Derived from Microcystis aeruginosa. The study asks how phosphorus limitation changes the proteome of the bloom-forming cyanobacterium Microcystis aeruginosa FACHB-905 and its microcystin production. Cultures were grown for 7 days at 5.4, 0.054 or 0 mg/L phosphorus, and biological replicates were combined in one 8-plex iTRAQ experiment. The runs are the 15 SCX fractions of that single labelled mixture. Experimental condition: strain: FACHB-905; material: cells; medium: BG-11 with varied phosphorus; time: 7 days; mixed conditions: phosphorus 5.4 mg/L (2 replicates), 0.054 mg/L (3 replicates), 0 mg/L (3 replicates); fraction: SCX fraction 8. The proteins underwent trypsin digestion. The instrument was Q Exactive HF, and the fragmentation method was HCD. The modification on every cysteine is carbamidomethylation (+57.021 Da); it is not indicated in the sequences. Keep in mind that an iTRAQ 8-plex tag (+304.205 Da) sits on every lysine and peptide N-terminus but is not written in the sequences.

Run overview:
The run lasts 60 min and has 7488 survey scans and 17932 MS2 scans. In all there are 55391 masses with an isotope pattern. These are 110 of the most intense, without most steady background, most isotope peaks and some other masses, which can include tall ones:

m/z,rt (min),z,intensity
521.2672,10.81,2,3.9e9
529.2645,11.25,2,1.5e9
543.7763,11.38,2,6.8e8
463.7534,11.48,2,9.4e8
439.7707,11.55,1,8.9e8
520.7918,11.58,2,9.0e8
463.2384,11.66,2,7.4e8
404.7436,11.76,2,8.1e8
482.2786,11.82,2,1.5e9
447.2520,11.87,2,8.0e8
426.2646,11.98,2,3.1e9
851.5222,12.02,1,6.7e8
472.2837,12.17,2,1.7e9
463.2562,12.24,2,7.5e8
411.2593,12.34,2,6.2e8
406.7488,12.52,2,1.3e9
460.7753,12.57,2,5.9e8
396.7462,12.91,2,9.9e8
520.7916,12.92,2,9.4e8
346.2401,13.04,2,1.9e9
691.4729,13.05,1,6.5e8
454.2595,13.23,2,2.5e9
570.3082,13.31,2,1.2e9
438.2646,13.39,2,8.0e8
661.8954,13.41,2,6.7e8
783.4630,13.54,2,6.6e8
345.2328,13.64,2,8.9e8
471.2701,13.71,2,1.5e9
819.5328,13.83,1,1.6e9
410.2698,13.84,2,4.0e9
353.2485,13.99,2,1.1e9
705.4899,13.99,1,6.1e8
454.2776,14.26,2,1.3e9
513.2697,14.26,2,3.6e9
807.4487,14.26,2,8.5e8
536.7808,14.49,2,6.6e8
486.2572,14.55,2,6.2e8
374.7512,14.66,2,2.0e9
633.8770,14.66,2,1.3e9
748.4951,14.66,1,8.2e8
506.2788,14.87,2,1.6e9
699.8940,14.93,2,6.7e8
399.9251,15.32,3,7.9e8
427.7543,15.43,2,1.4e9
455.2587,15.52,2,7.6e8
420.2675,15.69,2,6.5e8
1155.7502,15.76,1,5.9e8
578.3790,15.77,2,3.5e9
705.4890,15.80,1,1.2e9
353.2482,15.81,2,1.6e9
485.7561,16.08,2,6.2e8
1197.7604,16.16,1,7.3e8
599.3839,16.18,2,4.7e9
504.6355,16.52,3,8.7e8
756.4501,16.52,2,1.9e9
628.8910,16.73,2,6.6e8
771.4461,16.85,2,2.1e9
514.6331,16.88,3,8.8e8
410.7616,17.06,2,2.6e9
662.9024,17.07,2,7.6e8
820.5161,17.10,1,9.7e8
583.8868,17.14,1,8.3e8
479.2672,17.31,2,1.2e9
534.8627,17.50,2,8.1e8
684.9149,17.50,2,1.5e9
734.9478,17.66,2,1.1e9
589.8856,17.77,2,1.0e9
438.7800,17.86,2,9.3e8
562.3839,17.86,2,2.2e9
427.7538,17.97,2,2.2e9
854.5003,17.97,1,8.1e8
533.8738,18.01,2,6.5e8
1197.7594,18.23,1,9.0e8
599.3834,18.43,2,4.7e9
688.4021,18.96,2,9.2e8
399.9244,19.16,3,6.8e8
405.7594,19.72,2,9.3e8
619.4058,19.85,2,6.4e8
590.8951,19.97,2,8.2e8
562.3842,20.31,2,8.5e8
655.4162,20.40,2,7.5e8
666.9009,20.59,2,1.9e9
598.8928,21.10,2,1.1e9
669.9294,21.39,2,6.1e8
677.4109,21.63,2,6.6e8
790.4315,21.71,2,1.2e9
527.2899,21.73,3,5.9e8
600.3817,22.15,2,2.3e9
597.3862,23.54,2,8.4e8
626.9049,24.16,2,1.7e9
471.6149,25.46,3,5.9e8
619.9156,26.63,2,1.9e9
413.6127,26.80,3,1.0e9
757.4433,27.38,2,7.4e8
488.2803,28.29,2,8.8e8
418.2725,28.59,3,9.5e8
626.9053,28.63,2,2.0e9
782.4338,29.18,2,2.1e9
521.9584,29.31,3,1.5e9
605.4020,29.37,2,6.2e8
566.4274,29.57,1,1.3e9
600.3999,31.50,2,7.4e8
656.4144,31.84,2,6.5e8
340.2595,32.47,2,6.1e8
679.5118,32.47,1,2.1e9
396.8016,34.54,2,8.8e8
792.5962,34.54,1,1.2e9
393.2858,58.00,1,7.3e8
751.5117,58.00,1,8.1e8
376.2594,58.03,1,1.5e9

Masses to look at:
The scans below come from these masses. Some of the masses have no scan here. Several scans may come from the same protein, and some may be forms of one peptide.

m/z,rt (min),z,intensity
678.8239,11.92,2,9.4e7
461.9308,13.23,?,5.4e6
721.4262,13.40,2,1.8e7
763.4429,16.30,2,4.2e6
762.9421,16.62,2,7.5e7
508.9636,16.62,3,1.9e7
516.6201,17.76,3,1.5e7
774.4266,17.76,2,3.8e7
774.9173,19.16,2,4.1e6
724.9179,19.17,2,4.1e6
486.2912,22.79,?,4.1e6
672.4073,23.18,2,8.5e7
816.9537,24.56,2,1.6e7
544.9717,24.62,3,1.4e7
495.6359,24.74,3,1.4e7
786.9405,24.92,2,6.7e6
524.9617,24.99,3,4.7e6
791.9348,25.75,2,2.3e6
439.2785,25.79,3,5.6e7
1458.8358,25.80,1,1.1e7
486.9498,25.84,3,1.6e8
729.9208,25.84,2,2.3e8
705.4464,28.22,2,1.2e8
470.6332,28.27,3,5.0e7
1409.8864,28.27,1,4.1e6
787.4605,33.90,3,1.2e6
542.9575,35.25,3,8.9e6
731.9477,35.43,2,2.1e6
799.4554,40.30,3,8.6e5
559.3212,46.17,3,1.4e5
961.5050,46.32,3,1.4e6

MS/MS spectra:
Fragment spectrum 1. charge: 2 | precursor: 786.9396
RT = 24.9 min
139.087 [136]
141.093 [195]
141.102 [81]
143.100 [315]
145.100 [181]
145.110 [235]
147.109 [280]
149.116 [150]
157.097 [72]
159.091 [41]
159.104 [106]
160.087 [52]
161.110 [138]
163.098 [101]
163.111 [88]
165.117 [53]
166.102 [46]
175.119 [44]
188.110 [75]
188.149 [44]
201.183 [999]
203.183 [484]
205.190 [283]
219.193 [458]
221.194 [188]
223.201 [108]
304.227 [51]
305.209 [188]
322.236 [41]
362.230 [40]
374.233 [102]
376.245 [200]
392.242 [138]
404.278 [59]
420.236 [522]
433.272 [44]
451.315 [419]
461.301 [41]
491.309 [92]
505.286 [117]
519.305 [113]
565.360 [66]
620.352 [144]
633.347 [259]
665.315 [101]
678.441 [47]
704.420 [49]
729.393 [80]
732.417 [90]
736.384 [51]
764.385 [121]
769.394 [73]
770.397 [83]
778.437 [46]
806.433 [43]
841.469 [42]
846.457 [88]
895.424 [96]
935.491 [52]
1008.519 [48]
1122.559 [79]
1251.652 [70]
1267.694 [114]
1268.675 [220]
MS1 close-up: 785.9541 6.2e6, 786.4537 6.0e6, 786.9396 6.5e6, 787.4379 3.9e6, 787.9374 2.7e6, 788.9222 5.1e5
First choice: AECVMLNK, good, 90%
Protein: Pyruvate kinase (MAE_03940, B0JN52)
Peaks accounted for: 305.209 (cleaved tag); 376.245 (b1); 451.315 (y1); 505.286 (b2); 565.360 (y2); 665.315 (b3); 678.441 (y3); 764.385 (b4); 778.437 (prec-NH3^2+); 895.424 (b5); 1008.519 (b6); 1122.559 (b7)

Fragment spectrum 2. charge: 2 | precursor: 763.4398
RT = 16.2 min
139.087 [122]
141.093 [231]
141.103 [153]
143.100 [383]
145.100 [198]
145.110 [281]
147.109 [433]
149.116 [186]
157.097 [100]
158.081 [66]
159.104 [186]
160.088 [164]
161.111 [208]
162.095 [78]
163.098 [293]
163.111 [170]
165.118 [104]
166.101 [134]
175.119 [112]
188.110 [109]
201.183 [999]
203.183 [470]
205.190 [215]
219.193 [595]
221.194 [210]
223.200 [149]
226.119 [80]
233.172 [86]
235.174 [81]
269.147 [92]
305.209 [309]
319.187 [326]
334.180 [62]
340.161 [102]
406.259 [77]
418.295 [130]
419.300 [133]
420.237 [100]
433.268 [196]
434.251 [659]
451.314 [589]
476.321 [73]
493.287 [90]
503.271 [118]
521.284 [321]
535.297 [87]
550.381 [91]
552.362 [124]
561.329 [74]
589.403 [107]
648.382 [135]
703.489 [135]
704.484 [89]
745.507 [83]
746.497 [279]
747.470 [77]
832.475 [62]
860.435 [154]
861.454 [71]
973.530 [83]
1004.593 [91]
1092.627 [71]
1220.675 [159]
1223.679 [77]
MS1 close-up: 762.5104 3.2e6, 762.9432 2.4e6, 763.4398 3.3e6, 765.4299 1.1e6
First choice: ESPQNLTK via the M+1 peak, firm, 99%
Protein: Heat shock protein 90 (htpG, B0JQV2)
Peaks accounted for: 305.209 (cleaved tag); 406.259 (a1); 434.251 (b1); 451.314 (y1); 493.287 (a2); 503.271 (b2-H2O); 521.284 (b2); 552.362 (y2); 860.435 (b5); 1004.593 (y6)

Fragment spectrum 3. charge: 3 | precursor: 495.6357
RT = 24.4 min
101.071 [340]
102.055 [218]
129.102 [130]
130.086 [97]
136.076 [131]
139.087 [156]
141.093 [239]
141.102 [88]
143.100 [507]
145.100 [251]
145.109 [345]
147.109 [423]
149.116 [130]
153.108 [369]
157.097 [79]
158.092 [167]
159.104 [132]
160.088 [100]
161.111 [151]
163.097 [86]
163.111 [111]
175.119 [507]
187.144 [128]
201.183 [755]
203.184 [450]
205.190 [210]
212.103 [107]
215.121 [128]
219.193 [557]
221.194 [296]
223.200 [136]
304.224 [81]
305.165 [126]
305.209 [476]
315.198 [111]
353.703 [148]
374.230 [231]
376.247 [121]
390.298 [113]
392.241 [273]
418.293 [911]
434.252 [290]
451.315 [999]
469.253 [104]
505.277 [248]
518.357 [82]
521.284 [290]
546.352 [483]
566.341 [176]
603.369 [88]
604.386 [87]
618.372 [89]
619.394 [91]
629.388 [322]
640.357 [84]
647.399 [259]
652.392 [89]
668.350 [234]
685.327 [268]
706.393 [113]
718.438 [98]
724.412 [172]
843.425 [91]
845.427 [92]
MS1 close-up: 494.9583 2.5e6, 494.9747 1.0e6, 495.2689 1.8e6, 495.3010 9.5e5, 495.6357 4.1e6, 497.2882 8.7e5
First choice: LQTLGTDK via the M+1 peak, firm, 99%
Protein: Putative HlyD family secretion protein (MAE_40900, B0JR43)
Peaks accounted for: 101.071 (imm(Q)); 305.209 (cleaved tag); 353.703 (y4-H2O^2+); 390.298 (a1); 418.293 (b1); 451.315 (y1); 518.357 (a2); 546.352 (b2); 566.341 (y2); 629.388 (b3-H2O); 647.399 (b3); 706.393 (y4-H2O); 724.412 (y4)

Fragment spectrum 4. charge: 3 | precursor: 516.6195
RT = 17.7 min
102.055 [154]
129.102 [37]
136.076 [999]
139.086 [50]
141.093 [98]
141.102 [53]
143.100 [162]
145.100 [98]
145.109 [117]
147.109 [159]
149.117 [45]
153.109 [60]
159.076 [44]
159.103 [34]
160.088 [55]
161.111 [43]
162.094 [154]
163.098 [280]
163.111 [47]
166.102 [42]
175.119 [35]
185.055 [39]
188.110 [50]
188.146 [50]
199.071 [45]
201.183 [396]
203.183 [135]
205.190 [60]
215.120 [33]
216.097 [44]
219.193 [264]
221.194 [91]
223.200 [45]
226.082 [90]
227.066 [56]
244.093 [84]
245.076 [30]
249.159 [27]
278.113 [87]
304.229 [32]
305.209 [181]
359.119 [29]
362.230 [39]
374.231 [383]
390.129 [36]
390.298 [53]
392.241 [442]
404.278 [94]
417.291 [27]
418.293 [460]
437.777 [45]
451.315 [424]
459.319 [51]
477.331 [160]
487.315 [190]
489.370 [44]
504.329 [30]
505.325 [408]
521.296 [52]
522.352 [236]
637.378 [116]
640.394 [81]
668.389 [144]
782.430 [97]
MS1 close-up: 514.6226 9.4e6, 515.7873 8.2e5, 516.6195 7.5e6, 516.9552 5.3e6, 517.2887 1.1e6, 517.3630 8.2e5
First choice: SLYNEDAK, firm, 98%
Protein: Heat shock protein 90 (htpG, B0JQV2)
Peaks accounted for: 102.055 (imm(E)); 136.076 (imm(Y)); 305.209 (cleaved tag); 359.119 (int. NED); 392.241 (b1); 451.315 (y1); 477.331 (a2); 487.315 (b2-H2O); 505.325 (b2); 522.352 (y2); 637.378 (y3); 640.394 (a3); 668.389 (b3); 782.430 (b4)

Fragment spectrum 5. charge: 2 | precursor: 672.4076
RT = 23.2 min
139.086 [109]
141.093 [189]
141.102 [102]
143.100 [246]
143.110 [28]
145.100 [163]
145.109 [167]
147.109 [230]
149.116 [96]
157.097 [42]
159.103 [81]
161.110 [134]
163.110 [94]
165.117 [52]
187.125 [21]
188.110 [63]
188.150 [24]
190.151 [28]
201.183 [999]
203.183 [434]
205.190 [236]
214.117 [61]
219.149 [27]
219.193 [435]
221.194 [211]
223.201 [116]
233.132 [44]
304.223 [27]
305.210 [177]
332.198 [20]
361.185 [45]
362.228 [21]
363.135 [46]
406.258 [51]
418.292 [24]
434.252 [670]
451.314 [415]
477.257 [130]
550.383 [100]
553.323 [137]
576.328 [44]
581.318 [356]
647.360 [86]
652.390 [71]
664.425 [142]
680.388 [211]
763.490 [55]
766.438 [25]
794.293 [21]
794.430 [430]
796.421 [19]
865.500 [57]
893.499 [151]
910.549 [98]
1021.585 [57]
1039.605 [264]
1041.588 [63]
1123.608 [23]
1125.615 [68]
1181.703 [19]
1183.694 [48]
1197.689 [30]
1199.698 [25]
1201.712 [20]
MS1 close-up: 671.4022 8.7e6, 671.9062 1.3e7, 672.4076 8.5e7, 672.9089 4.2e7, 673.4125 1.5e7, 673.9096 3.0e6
First choice: GDVAFVK, fair, 70%; or another sequence or form, speculative, 30%
Protein: Serotransferrin (TF, Q29443, Bos taurus), a common contaminant, if the peptide is right
Peaks accounted for: 305.210 (cleaved tag); 362.228 (b1); 451.314 (y1); 477.257 (b2); 550.383 (y2); 576.328 (b3); 647.360 (b4); 766.438 (a5); 794.430 (b5); 865.500 (a6); 893.499 (b6)

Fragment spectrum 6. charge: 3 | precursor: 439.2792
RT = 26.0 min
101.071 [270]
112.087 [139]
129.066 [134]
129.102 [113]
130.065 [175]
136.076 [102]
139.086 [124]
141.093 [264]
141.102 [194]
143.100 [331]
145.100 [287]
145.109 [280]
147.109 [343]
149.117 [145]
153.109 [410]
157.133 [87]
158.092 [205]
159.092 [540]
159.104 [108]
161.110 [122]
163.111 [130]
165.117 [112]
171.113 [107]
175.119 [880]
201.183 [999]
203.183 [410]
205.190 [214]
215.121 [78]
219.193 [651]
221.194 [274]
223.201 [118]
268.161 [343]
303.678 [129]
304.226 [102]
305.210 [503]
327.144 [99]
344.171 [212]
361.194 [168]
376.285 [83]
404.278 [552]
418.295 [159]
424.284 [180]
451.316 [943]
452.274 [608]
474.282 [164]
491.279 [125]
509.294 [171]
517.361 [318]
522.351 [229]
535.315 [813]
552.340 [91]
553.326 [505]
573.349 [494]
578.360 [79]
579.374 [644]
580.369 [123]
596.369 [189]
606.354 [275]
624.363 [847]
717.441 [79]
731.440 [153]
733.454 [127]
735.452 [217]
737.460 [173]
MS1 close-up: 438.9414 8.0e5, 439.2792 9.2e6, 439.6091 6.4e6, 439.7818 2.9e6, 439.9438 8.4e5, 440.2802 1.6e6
First choice: FTAIGAK, firm, 99%
Protein: ATP-dependent zinc metalloprotease FtsH (ftsH, B0JN40)
Peaks accounted for: 305.210 (cleaved tag); 424.284 (a1); 451.316 (y1); 452.274 (b1); 522.351 (y2); 535.315 (b2-H2O); 553.326 (b2); 579.374 (y3); 596.369 (a3); 606.354 (b3-H2O); 624.363 (b3)

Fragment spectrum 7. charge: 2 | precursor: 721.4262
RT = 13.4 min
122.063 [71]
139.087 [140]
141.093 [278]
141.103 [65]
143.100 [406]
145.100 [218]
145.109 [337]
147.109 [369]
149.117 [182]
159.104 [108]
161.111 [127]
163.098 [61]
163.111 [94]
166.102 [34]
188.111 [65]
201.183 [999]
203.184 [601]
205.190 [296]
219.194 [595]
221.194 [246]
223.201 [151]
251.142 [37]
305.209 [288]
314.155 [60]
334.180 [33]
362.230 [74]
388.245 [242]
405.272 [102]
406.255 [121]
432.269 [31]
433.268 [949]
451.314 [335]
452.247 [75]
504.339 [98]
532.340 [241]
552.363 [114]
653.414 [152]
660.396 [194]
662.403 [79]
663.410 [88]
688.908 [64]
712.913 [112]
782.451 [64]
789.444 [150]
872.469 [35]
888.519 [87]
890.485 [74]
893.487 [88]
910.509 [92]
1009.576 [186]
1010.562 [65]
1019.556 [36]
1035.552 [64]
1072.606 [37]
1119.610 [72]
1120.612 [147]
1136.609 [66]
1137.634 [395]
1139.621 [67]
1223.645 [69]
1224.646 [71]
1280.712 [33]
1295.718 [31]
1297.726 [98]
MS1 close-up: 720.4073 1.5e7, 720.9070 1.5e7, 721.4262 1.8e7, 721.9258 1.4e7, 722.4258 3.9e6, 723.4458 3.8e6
First choice: QVQETTK, good, 95%
Protein: DUF3782 domain-containing protein (MAE_39930, B0JQU6)
Peaks accounted for: 305.209 (cleaved tag); 405.272 (a1); 433.268 (b1); 451.314 (y1); 504.339 (a2); 532.340 (b2); 552.363 (y2); 653.414 (y3); 660.396 (b3); 712.913 (prec-NH3^2+); 782.451 (y4); 789.444 (b4); 872.469 (b5-H2O); 890.485 (b5); 893.487 (y5-NH3); 910.509 (y5); 1009.576 (y6)

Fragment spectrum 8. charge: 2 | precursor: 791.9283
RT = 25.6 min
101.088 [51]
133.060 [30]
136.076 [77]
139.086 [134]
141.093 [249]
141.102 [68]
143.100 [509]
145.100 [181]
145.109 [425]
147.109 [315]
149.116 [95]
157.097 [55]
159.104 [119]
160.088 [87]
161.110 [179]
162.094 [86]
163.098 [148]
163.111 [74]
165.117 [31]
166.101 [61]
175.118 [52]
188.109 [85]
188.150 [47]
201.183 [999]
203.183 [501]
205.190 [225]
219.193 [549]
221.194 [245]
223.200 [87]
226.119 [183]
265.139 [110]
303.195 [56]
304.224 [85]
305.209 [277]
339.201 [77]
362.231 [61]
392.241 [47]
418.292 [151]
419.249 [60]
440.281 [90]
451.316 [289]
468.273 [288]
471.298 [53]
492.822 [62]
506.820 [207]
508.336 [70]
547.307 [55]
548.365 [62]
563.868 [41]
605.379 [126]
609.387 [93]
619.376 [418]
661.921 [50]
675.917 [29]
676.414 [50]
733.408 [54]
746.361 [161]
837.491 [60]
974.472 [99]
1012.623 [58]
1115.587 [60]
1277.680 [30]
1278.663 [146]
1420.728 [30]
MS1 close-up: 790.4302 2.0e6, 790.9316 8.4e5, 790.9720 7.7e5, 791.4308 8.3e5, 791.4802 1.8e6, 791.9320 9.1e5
First choice: YYDLDTGK, tentative, 55%; or another sequence or form, tentative, 45%
Protein: carbonic anhydrase (ecaB, B0JV01), if the peptide is right
Peaks accounted for: 136.076 (imm(Y)); 305.209 (cleaved tag); 419.249 (y5^2+); 440.281 (a1); 451.316 (y1); 468.273 (b1); 508.336 (y2); 609.387 (y3); 746.361 (b3); 837.491 (y5); 974.472 (b5); 1115.587 (y7)

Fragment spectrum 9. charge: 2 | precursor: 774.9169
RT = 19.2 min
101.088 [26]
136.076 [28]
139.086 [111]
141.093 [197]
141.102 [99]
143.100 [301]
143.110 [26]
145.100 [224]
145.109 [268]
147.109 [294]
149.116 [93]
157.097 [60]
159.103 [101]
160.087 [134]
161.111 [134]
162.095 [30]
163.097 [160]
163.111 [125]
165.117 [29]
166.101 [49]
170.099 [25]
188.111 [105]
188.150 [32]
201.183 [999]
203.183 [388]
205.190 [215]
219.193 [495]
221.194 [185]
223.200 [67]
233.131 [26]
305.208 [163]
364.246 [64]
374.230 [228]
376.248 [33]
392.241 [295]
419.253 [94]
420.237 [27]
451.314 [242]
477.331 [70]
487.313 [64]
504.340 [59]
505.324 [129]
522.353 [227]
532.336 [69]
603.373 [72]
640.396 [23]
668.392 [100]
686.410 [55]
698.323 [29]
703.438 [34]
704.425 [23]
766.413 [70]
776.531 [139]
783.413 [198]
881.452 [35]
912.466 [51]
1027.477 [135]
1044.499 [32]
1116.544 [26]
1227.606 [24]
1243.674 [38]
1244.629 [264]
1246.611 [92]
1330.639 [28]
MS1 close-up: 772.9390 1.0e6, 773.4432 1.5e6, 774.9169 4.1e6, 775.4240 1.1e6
Relative to scan 4, this peptide measures about 0.98 Da heavier. The peaks in common include scan 4's b1, b2, b3, y1 and y2. Moved by the same mass: scan 4's b4 to 783.413.
First choice: SLYN[+0.9840]EDAK, firm, 99%
Protein: Heat shock protein 90 (htpG, B0JQV2)
Peaks accounted for: 136.076 (imm(Y)); 305.208 (cleaved tag); 364.246 (a1); 392.241 (b1); 451.314 (y1); 477.331 (a2); 487.313 (b2-H2O); 504.340 (y2-H2O); 505.324 (b2); 522.353 (y2); 640.396 (a3); 668.392 (b3); 766.413 (y4); 783.413 (b4); 881.452 (y5); 912.466 (b5); 1027.477 (b6); 1044.499 (y6)

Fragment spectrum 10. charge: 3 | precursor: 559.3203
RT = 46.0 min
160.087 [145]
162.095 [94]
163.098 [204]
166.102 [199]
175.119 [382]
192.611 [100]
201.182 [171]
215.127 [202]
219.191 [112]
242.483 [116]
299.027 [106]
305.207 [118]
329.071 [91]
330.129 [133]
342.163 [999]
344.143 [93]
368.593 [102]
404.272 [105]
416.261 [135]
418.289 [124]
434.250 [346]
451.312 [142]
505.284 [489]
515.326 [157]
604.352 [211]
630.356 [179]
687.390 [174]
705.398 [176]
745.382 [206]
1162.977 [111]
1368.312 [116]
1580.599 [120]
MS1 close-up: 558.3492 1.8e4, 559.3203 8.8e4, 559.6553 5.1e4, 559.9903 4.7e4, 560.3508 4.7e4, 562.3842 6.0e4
First choice: EAVTILDDVLQR, firm, 99%
Protein: Pyruvate kinase (MAE_03940, B0JN52)
Peaks accounted for: 175.119 (y1); 330.129 (int. DDV); 344.143 (int. LDD); 416.261 (y3); 434.250 (b1); 505.284 (b2); 515.326 (y4); 604.352 (b3); 630.356 (y5); 687.390 (b4-H2O); 705.398 (b4); 745.382 (y6)

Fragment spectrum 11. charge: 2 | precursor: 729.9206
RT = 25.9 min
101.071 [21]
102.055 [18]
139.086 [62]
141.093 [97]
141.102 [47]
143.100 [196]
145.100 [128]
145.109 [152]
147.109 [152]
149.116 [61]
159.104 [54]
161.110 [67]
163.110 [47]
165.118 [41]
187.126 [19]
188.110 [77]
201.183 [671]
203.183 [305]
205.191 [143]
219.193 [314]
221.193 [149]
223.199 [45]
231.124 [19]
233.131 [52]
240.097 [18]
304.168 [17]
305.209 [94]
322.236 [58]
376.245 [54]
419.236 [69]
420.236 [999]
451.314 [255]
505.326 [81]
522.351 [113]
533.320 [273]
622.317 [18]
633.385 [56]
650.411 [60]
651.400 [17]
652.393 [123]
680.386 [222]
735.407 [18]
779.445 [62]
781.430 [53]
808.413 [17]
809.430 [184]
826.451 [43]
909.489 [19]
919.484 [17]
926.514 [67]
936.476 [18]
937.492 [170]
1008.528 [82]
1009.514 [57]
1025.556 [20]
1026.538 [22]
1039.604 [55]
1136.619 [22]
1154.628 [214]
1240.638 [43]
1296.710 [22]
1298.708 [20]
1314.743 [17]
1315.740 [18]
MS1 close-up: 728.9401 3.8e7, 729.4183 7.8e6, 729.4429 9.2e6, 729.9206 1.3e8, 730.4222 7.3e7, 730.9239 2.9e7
First choice: DLFEQAK, firm, 99%
Protein: ATP-dependent zinc metalloprotease FtsH (ftsH, B0JL29)
Peaks accounted for: 101.071 (imm(Q)); 102.055 (imm(E)); 305.209 (cleaved tag); 420.236 (b1); 451.314 (y1); 505.326 (a2); 522.351 (y2); 533.320 (b2); 633.385 (y3-NH3); 650.411 (y3); 652.393 (a3); 680.386 (b3); 779.445 (y4); 781.430 (a4); 809.430 (b4); 909.489 (y5-NH3); 919.484 (b5-H2O); 926.514 (y5); 937.492 (b5); 1008.528 (b6); 1039.604 (y6)

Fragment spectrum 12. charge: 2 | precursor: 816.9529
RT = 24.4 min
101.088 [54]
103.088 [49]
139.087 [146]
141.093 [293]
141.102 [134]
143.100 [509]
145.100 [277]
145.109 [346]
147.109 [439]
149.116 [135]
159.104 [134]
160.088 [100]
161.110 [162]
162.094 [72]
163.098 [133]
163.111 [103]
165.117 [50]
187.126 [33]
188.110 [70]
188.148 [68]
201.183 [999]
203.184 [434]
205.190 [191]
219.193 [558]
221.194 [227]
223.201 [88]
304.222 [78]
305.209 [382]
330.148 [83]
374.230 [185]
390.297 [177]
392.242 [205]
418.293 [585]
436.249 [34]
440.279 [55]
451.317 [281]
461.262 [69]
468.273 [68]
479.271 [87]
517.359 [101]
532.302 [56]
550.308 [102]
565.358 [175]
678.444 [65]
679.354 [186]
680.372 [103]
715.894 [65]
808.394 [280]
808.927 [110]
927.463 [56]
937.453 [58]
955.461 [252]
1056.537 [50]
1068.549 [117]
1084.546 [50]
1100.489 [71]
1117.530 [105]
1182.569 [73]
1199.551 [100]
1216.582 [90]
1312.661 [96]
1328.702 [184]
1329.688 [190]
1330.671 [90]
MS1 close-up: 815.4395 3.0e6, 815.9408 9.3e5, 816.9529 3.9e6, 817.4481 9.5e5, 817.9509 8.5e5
First choice: SSAEEFINK, firm, 99%
Protein: Heat shock protein 90 (htpG, B0JQV2)
Peaks accounted for: 305.209 (cleaved tag); 392.242 (b1); 451.317 (y1); 461.262 (b2-H2O); 479.271 (b2); 532.302 (b3-H2O); 550.308 (b3); 565.358 (y2); 678.444 (y3); 679.354 (b4); 808.394 (b5); 927.463 (a6); 937.453 (b6-H2O); 955.461 (b6); 1068.549 (b7); 1182.569 (b8)

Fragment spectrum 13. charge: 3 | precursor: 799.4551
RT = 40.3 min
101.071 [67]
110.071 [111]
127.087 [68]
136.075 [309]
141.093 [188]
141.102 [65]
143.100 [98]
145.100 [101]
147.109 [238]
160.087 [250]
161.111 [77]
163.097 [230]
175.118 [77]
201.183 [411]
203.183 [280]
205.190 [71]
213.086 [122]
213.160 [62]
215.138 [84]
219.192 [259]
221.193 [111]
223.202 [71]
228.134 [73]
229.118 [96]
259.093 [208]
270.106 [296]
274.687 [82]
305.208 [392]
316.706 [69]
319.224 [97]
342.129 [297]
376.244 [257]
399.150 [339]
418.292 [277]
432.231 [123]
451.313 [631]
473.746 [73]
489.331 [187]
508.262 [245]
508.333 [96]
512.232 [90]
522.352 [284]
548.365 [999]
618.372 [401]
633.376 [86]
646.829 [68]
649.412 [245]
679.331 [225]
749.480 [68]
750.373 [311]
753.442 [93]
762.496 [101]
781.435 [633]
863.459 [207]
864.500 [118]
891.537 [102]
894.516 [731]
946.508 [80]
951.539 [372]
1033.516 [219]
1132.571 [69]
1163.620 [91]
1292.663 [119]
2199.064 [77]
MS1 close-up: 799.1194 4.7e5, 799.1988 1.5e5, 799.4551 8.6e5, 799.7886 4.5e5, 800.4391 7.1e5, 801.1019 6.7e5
First choice: ALEYIGPDELVEITPK via the M+1 peak, firm, 99%
Protein: Large ribosomal subunit assembly factor BipA (bipA, B0JH29)
Peaks accounted for: 136.075 (imm(Y)); 213.086 (int. PD); 213.160 (int. LV); 215.138 (int. IT); 229.118 (int. VE); 270.106 (int. GPD); 274.687 (y2^2+); 305.208 (cleaved tag); 342.129 (int. PDE); 376.244 (b1); 399.150 (int. GPDE); 451.313 (y1); 489.331 (b2); 548.365 (y2); 618.372 (b3); 649.412 (y3); 753.442 (a4); 762.496 (y4); 781.435 (b4); 891.537 (y5); 894.516 (b5); 951.539 (b6); 1163.620 (b8); 1292.663 (b9)

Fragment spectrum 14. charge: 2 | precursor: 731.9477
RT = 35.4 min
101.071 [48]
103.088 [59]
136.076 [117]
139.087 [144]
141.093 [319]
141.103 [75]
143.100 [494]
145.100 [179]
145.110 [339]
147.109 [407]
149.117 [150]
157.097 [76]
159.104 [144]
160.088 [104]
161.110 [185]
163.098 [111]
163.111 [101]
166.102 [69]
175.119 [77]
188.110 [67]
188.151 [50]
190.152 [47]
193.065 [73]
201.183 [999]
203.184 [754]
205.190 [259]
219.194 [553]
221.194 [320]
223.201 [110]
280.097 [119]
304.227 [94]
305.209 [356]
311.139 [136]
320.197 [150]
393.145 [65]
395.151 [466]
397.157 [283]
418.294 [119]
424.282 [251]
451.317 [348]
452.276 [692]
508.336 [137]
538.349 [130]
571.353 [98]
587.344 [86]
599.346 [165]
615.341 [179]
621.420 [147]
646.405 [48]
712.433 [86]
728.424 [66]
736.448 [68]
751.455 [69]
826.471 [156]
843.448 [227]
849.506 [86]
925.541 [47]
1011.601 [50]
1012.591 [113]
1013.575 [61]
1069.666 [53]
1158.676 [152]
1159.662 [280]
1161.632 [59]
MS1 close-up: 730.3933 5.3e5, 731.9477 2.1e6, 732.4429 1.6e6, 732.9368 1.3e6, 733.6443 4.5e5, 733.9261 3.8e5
First choice: FFLNVSK, firm, 98%
Protein: Polyphosphate kinase-2-related domain-containing protein (MAE_61320, B0JKA0)
Peaks accounted for: 305.209 (cleaved tag); 424.282 (a1); 451.317 (y1); 452.276 (b1); 538.349 (y2); 571.353 (a2); 599.346 (b2); 712.433 (b3); 751.455 (y4); 826.471 (b4); 925.541 (b5); 1011.601 (y6); 1012.591 (b6)

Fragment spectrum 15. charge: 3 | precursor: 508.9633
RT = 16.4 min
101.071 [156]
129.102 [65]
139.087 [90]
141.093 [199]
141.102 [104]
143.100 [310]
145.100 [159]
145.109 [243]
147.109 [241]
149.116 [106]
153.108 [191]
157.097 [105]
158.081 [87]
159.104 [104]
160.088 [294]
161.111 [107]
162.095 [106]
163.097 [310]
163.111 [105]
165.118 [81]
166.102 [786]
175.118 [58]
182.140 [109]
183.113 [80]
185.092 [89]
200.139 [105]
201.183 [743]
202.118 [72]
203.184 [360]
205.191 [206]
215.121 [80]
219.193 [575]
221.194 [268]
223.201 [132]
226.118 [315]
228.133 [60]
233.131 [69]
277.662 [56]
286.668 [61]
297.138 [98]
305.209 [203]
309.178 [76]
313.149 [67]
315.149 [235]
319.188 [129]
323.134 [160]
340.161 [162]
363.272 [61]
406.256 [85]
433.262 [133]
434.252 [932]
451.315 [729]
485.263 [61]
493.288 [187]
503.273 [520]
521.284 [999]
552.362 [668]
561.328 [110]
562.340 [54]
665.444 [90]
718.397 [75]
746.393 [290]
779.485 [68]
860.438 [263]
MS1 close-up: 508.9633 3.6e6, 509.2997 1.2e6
First choice: ESPQNLTK, good, 95%
Protein: Heat shock protein 90 (htpG, B0JQV2)
Peaks accounted for: 101.071 (imm(Q)); 305.209 (cleaved tag); 313.149 (int. SPQ); 340.161 (int. PQN); 406.256 (a1); 434.252 (b1); 451.315 (y1); 493.288 (a2); 503.273 (b2-H2O); 521.284 (b2); 552.362 (y2); 665.444 (y3); 718.397 (a4); 746.393 (b4); 779.485 (y4); 860.438 (b5)

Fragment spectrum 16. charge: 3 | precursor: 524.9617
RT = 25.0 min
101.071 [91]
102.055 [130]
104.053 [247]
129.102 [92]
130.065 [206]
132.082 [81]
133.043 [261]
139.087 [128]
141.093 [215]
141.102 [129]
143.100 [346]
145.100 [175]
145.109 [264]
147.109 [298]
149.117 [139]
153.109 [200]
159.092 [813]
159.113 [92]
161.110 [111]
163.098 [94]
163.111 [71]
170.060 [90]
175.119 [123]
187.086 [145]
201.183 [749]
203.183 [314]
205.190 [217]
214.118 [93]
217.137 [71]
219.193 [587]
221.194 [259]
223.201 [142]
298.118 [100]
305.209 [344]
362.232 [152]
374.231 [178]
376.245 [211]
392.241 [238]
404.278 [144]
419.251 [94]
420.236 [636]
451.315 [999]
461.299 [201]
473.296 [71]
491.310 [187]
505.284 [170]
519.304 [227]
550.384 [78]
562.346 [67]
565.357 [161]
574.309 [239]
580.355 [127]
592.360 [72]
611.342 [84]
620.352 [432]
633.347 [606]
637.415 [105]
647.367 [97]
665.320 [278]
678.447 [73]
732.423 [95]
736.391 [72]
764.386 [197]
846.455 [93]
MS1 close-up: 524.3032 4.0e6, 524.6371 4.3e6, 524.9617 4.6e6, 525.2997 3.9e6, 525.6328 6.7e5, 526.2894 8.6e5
The same neutral mass as scan 1, at another charge and at about the same time. Shared peaks include that scan's b1, b2, b3, b4, y1, y2 and y3.
First choice: AECVMLNK, firm, 99%
Protein: Pyruvate kinase (MAE_03940, B0JN52)
Peaks accounted for: 102.055 (imm(E)); 104.053 (imm(M)); 133.043 (imm(C(cam))); 305.209 (cleaved tag); 376.245 (b1); 451.315 (y1); 505.284 (b2); 565.357 (y2); 665.320 (b3); 678.447 (y3); 736.391 (a4); 764.386 (b4)

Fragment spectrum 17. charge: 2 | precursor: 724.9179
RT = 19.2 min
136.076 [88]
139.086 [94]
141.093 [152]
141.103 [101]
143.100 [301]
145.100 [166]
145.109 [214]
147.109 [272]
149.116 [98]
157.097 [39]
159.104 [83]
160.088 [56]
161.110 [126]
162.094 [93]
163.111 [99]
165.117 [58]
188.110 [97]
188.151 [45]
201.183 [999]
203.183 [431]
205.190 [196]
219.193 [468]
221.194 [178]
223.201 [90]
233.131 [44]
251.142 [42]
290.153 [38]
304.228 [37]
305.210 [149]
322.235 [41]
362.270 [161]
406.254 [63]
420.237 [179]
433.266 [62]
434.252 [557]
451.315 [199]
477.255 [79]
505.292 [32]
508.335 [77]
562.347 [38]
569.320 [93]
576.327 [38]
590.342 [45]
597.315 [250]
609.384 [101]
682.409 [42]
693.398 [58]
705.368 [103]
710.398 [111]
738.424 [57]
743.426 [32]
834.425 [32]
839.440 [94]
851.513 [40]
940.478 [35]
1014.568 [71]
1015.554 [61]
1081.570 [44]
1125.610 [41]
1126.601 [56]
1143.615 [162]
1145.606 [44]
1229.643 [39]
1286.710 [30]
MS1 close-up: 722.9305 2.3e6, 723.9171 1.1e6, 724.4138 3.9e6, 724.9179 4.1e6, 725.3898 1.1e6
First choice: EYIETGK via the M+1 peak, firm, 99%
Protein: L-glutamate gamma-semialdehyde dehydrogenase (putA, B0JY14)
Peaks accounted for: 136.076 (imm(Y)); 305.210 (cleaved tag); 406.254 (a1); 434.252 (b1); 451.315 (y1); 508.335 (y2); 569.320 (a2); 597.315 (b2); 609.384 (y3); 682.409 (a3); 710.398 (b3); 738.424 (y4); 839.440 (b4); 851.513 (y5); 940.478 (b5); 1014.568 (y6)

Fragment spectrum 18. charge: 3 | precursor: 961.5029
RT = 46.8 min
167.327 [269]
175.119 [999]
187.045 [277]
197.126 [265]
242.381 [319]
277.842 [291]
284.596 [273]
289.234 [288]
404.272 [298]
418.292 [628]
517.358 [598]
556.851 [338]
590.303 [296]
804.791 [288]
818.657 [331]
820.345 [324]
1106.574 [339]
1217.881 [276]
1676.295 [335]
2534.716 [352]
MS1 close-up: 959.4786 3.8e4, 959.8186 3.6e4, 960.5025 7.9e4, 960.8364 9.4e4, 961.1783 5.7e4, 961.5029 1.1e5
First choice: unassigned

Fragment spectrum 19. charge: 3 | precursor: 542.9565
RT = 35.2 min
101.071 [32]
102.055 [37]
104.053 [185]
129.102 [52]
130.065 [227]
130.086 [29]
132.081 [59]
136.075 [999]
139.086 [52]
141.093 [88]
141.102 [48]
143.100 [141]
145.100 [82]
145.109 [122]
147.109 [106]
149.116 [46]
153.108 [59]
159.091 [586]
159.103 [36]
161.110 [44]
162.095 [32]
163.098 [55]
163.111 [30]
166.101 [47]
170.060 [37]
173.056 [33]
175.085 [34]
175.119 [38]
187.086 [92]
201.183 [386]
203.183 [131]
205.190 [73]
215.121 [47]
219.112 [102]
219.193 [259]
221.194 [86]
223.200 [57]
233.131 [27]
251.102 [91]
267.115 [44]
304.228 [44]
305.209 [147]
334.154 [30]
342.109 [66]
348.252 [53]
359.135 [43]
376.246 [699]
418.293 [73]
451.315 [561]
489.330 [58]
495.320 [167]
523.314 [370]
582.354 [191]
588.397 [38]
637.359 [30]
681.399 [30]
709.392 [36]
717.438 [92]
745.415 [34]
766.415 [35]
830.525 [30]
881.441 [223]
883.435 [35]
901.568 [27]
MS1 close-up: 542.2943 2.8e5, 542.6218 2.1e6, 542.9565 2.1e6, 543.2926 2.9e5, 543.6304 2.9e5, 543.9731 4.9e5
First choice: AFWGDYMK via the M+1 peak, firm, 99%
Protein: Polyphosphate kinase-2-related domain-containing protein (MAE_61320, B0JKA0)
Peaks accounted for: 104.053 (imm(M)); 136.075 (imm(Y)); 159.091 (imm(W)); 173.056 (int. GD); 305.209 (cleaved tag); 334.154 (int. FW); 348.252 (a1); 359.135 (int. WGD); 376.246 (b1); 451.315 (y1); 495.320 (a2); 523.314 (b2); 582.354 (y2); 681.399 (a3); 709.392 (b3); 745.415 (y3); 766.415 (b4); 881.441 (b5)

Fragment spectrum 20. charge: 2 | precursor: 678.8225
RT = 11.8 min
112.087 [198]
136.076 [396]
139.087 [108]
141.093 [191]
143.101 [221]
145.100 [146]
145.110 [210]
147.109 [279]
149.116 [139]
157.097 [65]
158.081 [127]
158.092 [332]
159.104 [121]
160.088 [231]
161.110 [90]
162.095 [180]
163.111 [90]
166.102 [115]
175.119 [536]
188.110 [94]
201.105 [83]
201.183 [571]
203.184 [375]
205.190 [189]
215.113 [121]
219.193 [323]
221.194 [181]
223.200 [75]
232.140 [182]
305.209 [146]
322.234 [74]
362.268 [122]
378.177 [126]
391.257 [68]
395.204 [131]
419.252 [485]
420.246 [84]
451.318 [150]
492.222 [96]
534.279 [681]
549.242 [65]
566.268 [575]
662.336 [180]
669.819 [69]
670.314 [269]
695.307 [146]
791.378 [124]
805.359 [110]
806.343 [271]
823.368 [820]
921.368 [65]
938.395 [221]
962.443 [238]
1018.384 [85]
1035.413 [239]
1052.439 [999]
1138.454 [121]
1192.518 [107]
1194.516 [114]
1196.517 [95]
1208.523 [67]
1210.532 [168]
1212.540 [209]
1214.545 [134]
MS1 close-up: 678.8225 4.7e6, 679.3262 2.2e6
First choice: NDQEGNYGR, firm, 99%
Protein: ATP-dependent zinc metalloprotease FtsH (ftsH, B0JL29)
Peaks accounted for: 112.087 (imm(R-NH3)); 136.076 (imm(Y)); 158.092 (y1-NH3); 175.119 (y1); 215.113 (y2-NH3); 232.140 (y2); 305.209 (cleaved tag); 378.177 (y3-NH3); 391.257 (a1); 395.204 (y3); 419.252 (b1); 492.222 (y4-NH3); 534.279 (b2); 549.242 (y5-NH3); 566.268 (y5); 662.336 (b3); 669.819 (prec-H2O^2+); 670.314 (prec-NH3^2+); 695.307 (y6); 791.378 (b4); 805.359 (y7-H2O); 806.343 (y7-NH3); 823.368 (y7); 921.368 (y8-NH3); 938.395 (y8); 962.443 (b6)

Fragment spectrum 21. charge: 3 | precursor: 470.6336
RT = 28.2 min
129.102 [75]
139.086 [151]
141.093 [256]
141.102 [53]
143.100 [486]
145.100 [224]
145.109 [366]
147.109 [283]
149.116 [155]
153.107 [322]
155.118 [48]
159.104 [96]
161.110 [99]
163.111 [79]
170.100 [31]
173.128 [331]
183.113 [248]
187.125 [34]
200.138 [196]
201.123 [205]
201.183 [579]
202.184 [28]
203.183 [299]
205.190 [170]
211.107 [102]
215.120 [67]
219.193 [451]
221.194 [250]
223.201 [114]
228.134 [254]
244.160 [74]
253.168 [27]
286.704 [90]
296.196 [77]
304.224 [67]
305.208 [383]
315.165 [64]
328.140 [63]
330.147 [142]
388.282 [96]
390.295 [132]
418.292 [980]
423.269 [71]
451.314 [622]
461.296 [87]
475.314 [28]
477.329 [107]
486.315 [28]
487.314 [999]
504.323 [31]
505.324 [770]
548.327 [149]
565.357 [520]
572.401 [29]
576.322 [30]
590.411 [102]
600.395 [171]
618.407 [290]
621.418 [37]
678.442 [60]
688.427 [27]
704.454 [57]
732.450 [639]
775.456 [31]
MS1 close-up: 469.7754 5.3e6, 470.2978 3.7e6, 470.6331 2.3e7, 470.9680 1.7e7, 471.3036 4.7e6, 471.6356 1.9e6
First choice: LSLNLNK, good, 90%
Protein: Pyruvate-flavodoxin oxidoreductase (MAE_38140, B0JPR2)
Peaks accounted for: 173.128 (int. SL-CO); 183.113 (int. SL-H2O); 200.138 (int. LN-CO); 201.123 (int. SL); 228.134 (int. LN); 305.208 (cleaved tag); 315.165 (int. SLN); 390.295 (a1); 418.292 (b1); 451.314 (y1); 477.329 (a2); 487.314 (b2-H2O); 505.324 (b2); 548.327 (y2-NH3); 565.357 (y2); 590.411 (a3); 600.395 (b3-H2O); 618.407 (b3); 678.442 (y3); 704.454 (a4); 732.450 (b4); 775.456 (y4-NH3)

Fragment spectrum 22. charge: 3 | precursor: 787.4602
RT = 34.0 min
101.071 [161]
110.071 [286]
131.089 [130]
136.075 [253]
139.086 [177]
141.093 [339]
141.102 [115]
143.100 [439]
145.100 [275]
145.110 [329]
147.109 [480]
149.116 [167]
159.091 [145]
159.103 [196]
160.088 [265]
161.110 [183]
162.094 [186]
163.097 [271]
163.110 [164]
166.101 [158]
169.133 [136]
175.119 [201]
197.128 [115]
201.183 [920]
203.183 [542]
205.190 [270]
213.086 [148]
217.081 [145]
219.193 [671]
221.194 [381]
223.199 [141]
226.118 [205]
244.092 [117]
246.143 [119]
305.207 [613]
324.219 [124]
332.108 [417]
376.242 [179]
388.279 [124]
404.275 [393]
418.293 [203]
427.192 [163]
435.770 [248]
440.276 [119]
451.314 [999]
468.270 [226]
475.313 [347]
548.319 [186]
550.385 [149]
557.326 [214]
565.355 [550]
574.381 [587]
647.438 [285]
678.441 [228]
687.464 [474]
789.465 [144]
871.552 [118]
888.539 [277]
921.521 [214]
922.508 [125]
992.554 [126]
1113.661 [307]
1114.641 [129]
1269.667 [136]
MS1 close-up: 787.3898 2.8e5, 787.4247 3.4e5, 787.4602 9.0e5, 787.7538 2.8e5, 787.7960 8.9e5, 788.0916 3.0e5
First choice: VAVIGSGPAGLAAADQLNK, firm, 99%
Protein: NADH-dependent glutamate synthase small subunit (gltD, B0JUC4)
Peaks accounted for: 101.071 (imm(Q)); 226.118 (int. GPA); 305.207 (cleaved tag); 404.275 (b1); 451.314 (y1); 475.313 (b2); 565.355 (y2); 574.381 (b3); 678.441 (y3); 687.464 (b4); 789.465 (y4-NH3); 888.539 (b7); 921.521 (y5); 992.554 (y6)

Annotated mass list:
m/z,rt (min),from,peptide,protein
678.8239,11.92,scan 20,NDQEGNYGR,ftsH
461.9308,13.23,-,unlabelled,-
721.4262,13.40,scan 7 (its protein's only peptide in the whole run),QVQETTK,DUF3782 domain-containing protein (B0JQU6) (rests on one peptide)
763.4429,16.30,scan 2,ESPQNLTK via the M+1 peak,htpG
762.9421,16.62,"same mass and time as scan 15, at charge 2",ESPQNLTK,htpG
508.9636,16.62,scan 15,ESPQNLTK,htpG
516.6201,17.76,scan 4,SLYNEDAK,htpG
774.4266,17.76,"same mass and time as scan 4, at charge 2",SLYNEDAK,htpG
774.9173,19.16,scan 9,SLYN[+0.9840]EDAK,htpG
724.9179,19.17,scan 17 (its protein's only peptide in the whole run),EYIETGK via the M+1 peak,putA (rests on one peptide)
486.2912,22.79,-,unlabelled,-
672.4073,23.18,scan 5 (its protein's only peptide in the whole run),GDVAFVK (uncertain),"TF of Bos taurus, a contaminant, if the peptide is right (rests on one peptide)"
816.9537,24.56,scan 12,SSAEEFINK,htpG
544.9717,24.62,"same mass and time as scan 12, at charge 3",SSAEEFINK,htpG
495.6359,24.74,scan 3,LQTLGTDK via the M+1 peak,Putative HlyD family secretion protein (B0JR43)
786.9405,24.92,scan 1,AECVMLNK,Pyruvate kinase (B0JN52)
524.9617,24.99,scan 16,AECVMLNK,Pyruvate kinase (B0JN52)
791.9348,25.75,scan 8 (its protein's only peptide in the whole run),YYDLDTGK (uncertain),"ecaB, if the peptide is right (rests on one peptide)"
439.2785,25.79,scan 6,FTAIGAK,ftsH
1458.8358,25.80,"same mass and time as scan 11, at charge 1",DLFEQAK,ftsH
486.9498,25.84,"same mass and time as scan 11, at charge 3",DLFEQAK,ftsH
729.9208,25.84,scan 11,DLFEQAK,ftsH
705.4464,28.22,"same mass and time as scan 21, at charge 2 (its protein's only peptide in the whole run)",LSLNLNK,Pyruvate-flavodoxin oxidoreductase (B0JPR2) (rests on one peptide)
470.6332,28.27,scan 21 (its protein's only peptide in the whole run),LSLNLNK,Pyruvate-flavodoxin oxidoreductase (B0JPR2) (rests on one peptide)
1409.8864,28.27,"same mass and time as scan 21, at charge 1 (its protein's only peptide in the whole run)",LSLNLNK,Pyruvate-flavodoxin oxidoreductase (B0JPR2) (rests on one peptide)
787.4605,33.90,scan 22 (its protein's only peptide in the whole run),VAVIGSGPAGLAAADQLNK,gltD (rests on one peptide)
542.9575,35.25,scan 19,AFWGDYMK via the M+1 peak,Polyphosphate kinase-2-related domain-containing protein (B0JKA0)
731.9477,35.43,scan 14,FFLNVSK,Polyphosphate kinase-2-related domain-containing protein (B0JKA0)
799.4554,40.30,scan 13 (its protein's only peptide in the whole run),ALEYIGPDELVEITPK via the M+1 peak,bipA (rests on one peptide)
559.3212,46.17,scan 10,EAVTILDDVLQR,Pyruvate kinase (B0JN52)
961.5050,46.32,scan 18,unlabelled,-

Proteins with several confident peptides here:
- Scans 1, 10 and 16: 2 peptides of Pyruvate kinase (MAE_03940, B0JN52). These scans cover residues 466-473 and 479-490 of its 509 residues.
- Scans 2, 4, 9, 12 and 15: 3 peptides of Heat shock protein 90 (htpG, B0JQV2). These scans cover residues 99-107, 219-226 and 342-349 of its 657 residues.
- Scans 11 and 20: 2 peptides of ATP-dependent zinc metalloprotease FtsH (ftsH, B0JL29). These scans cover residues 73-81 and 252-258 of its 625 residues.
- Scans 14 and 19: 2 peptides of Polyphosphate kinase-2-related domain-containing protein (MAE_61320, B0JKA0). These scans cover residues 187-193 and 222-229 of its 298 residues.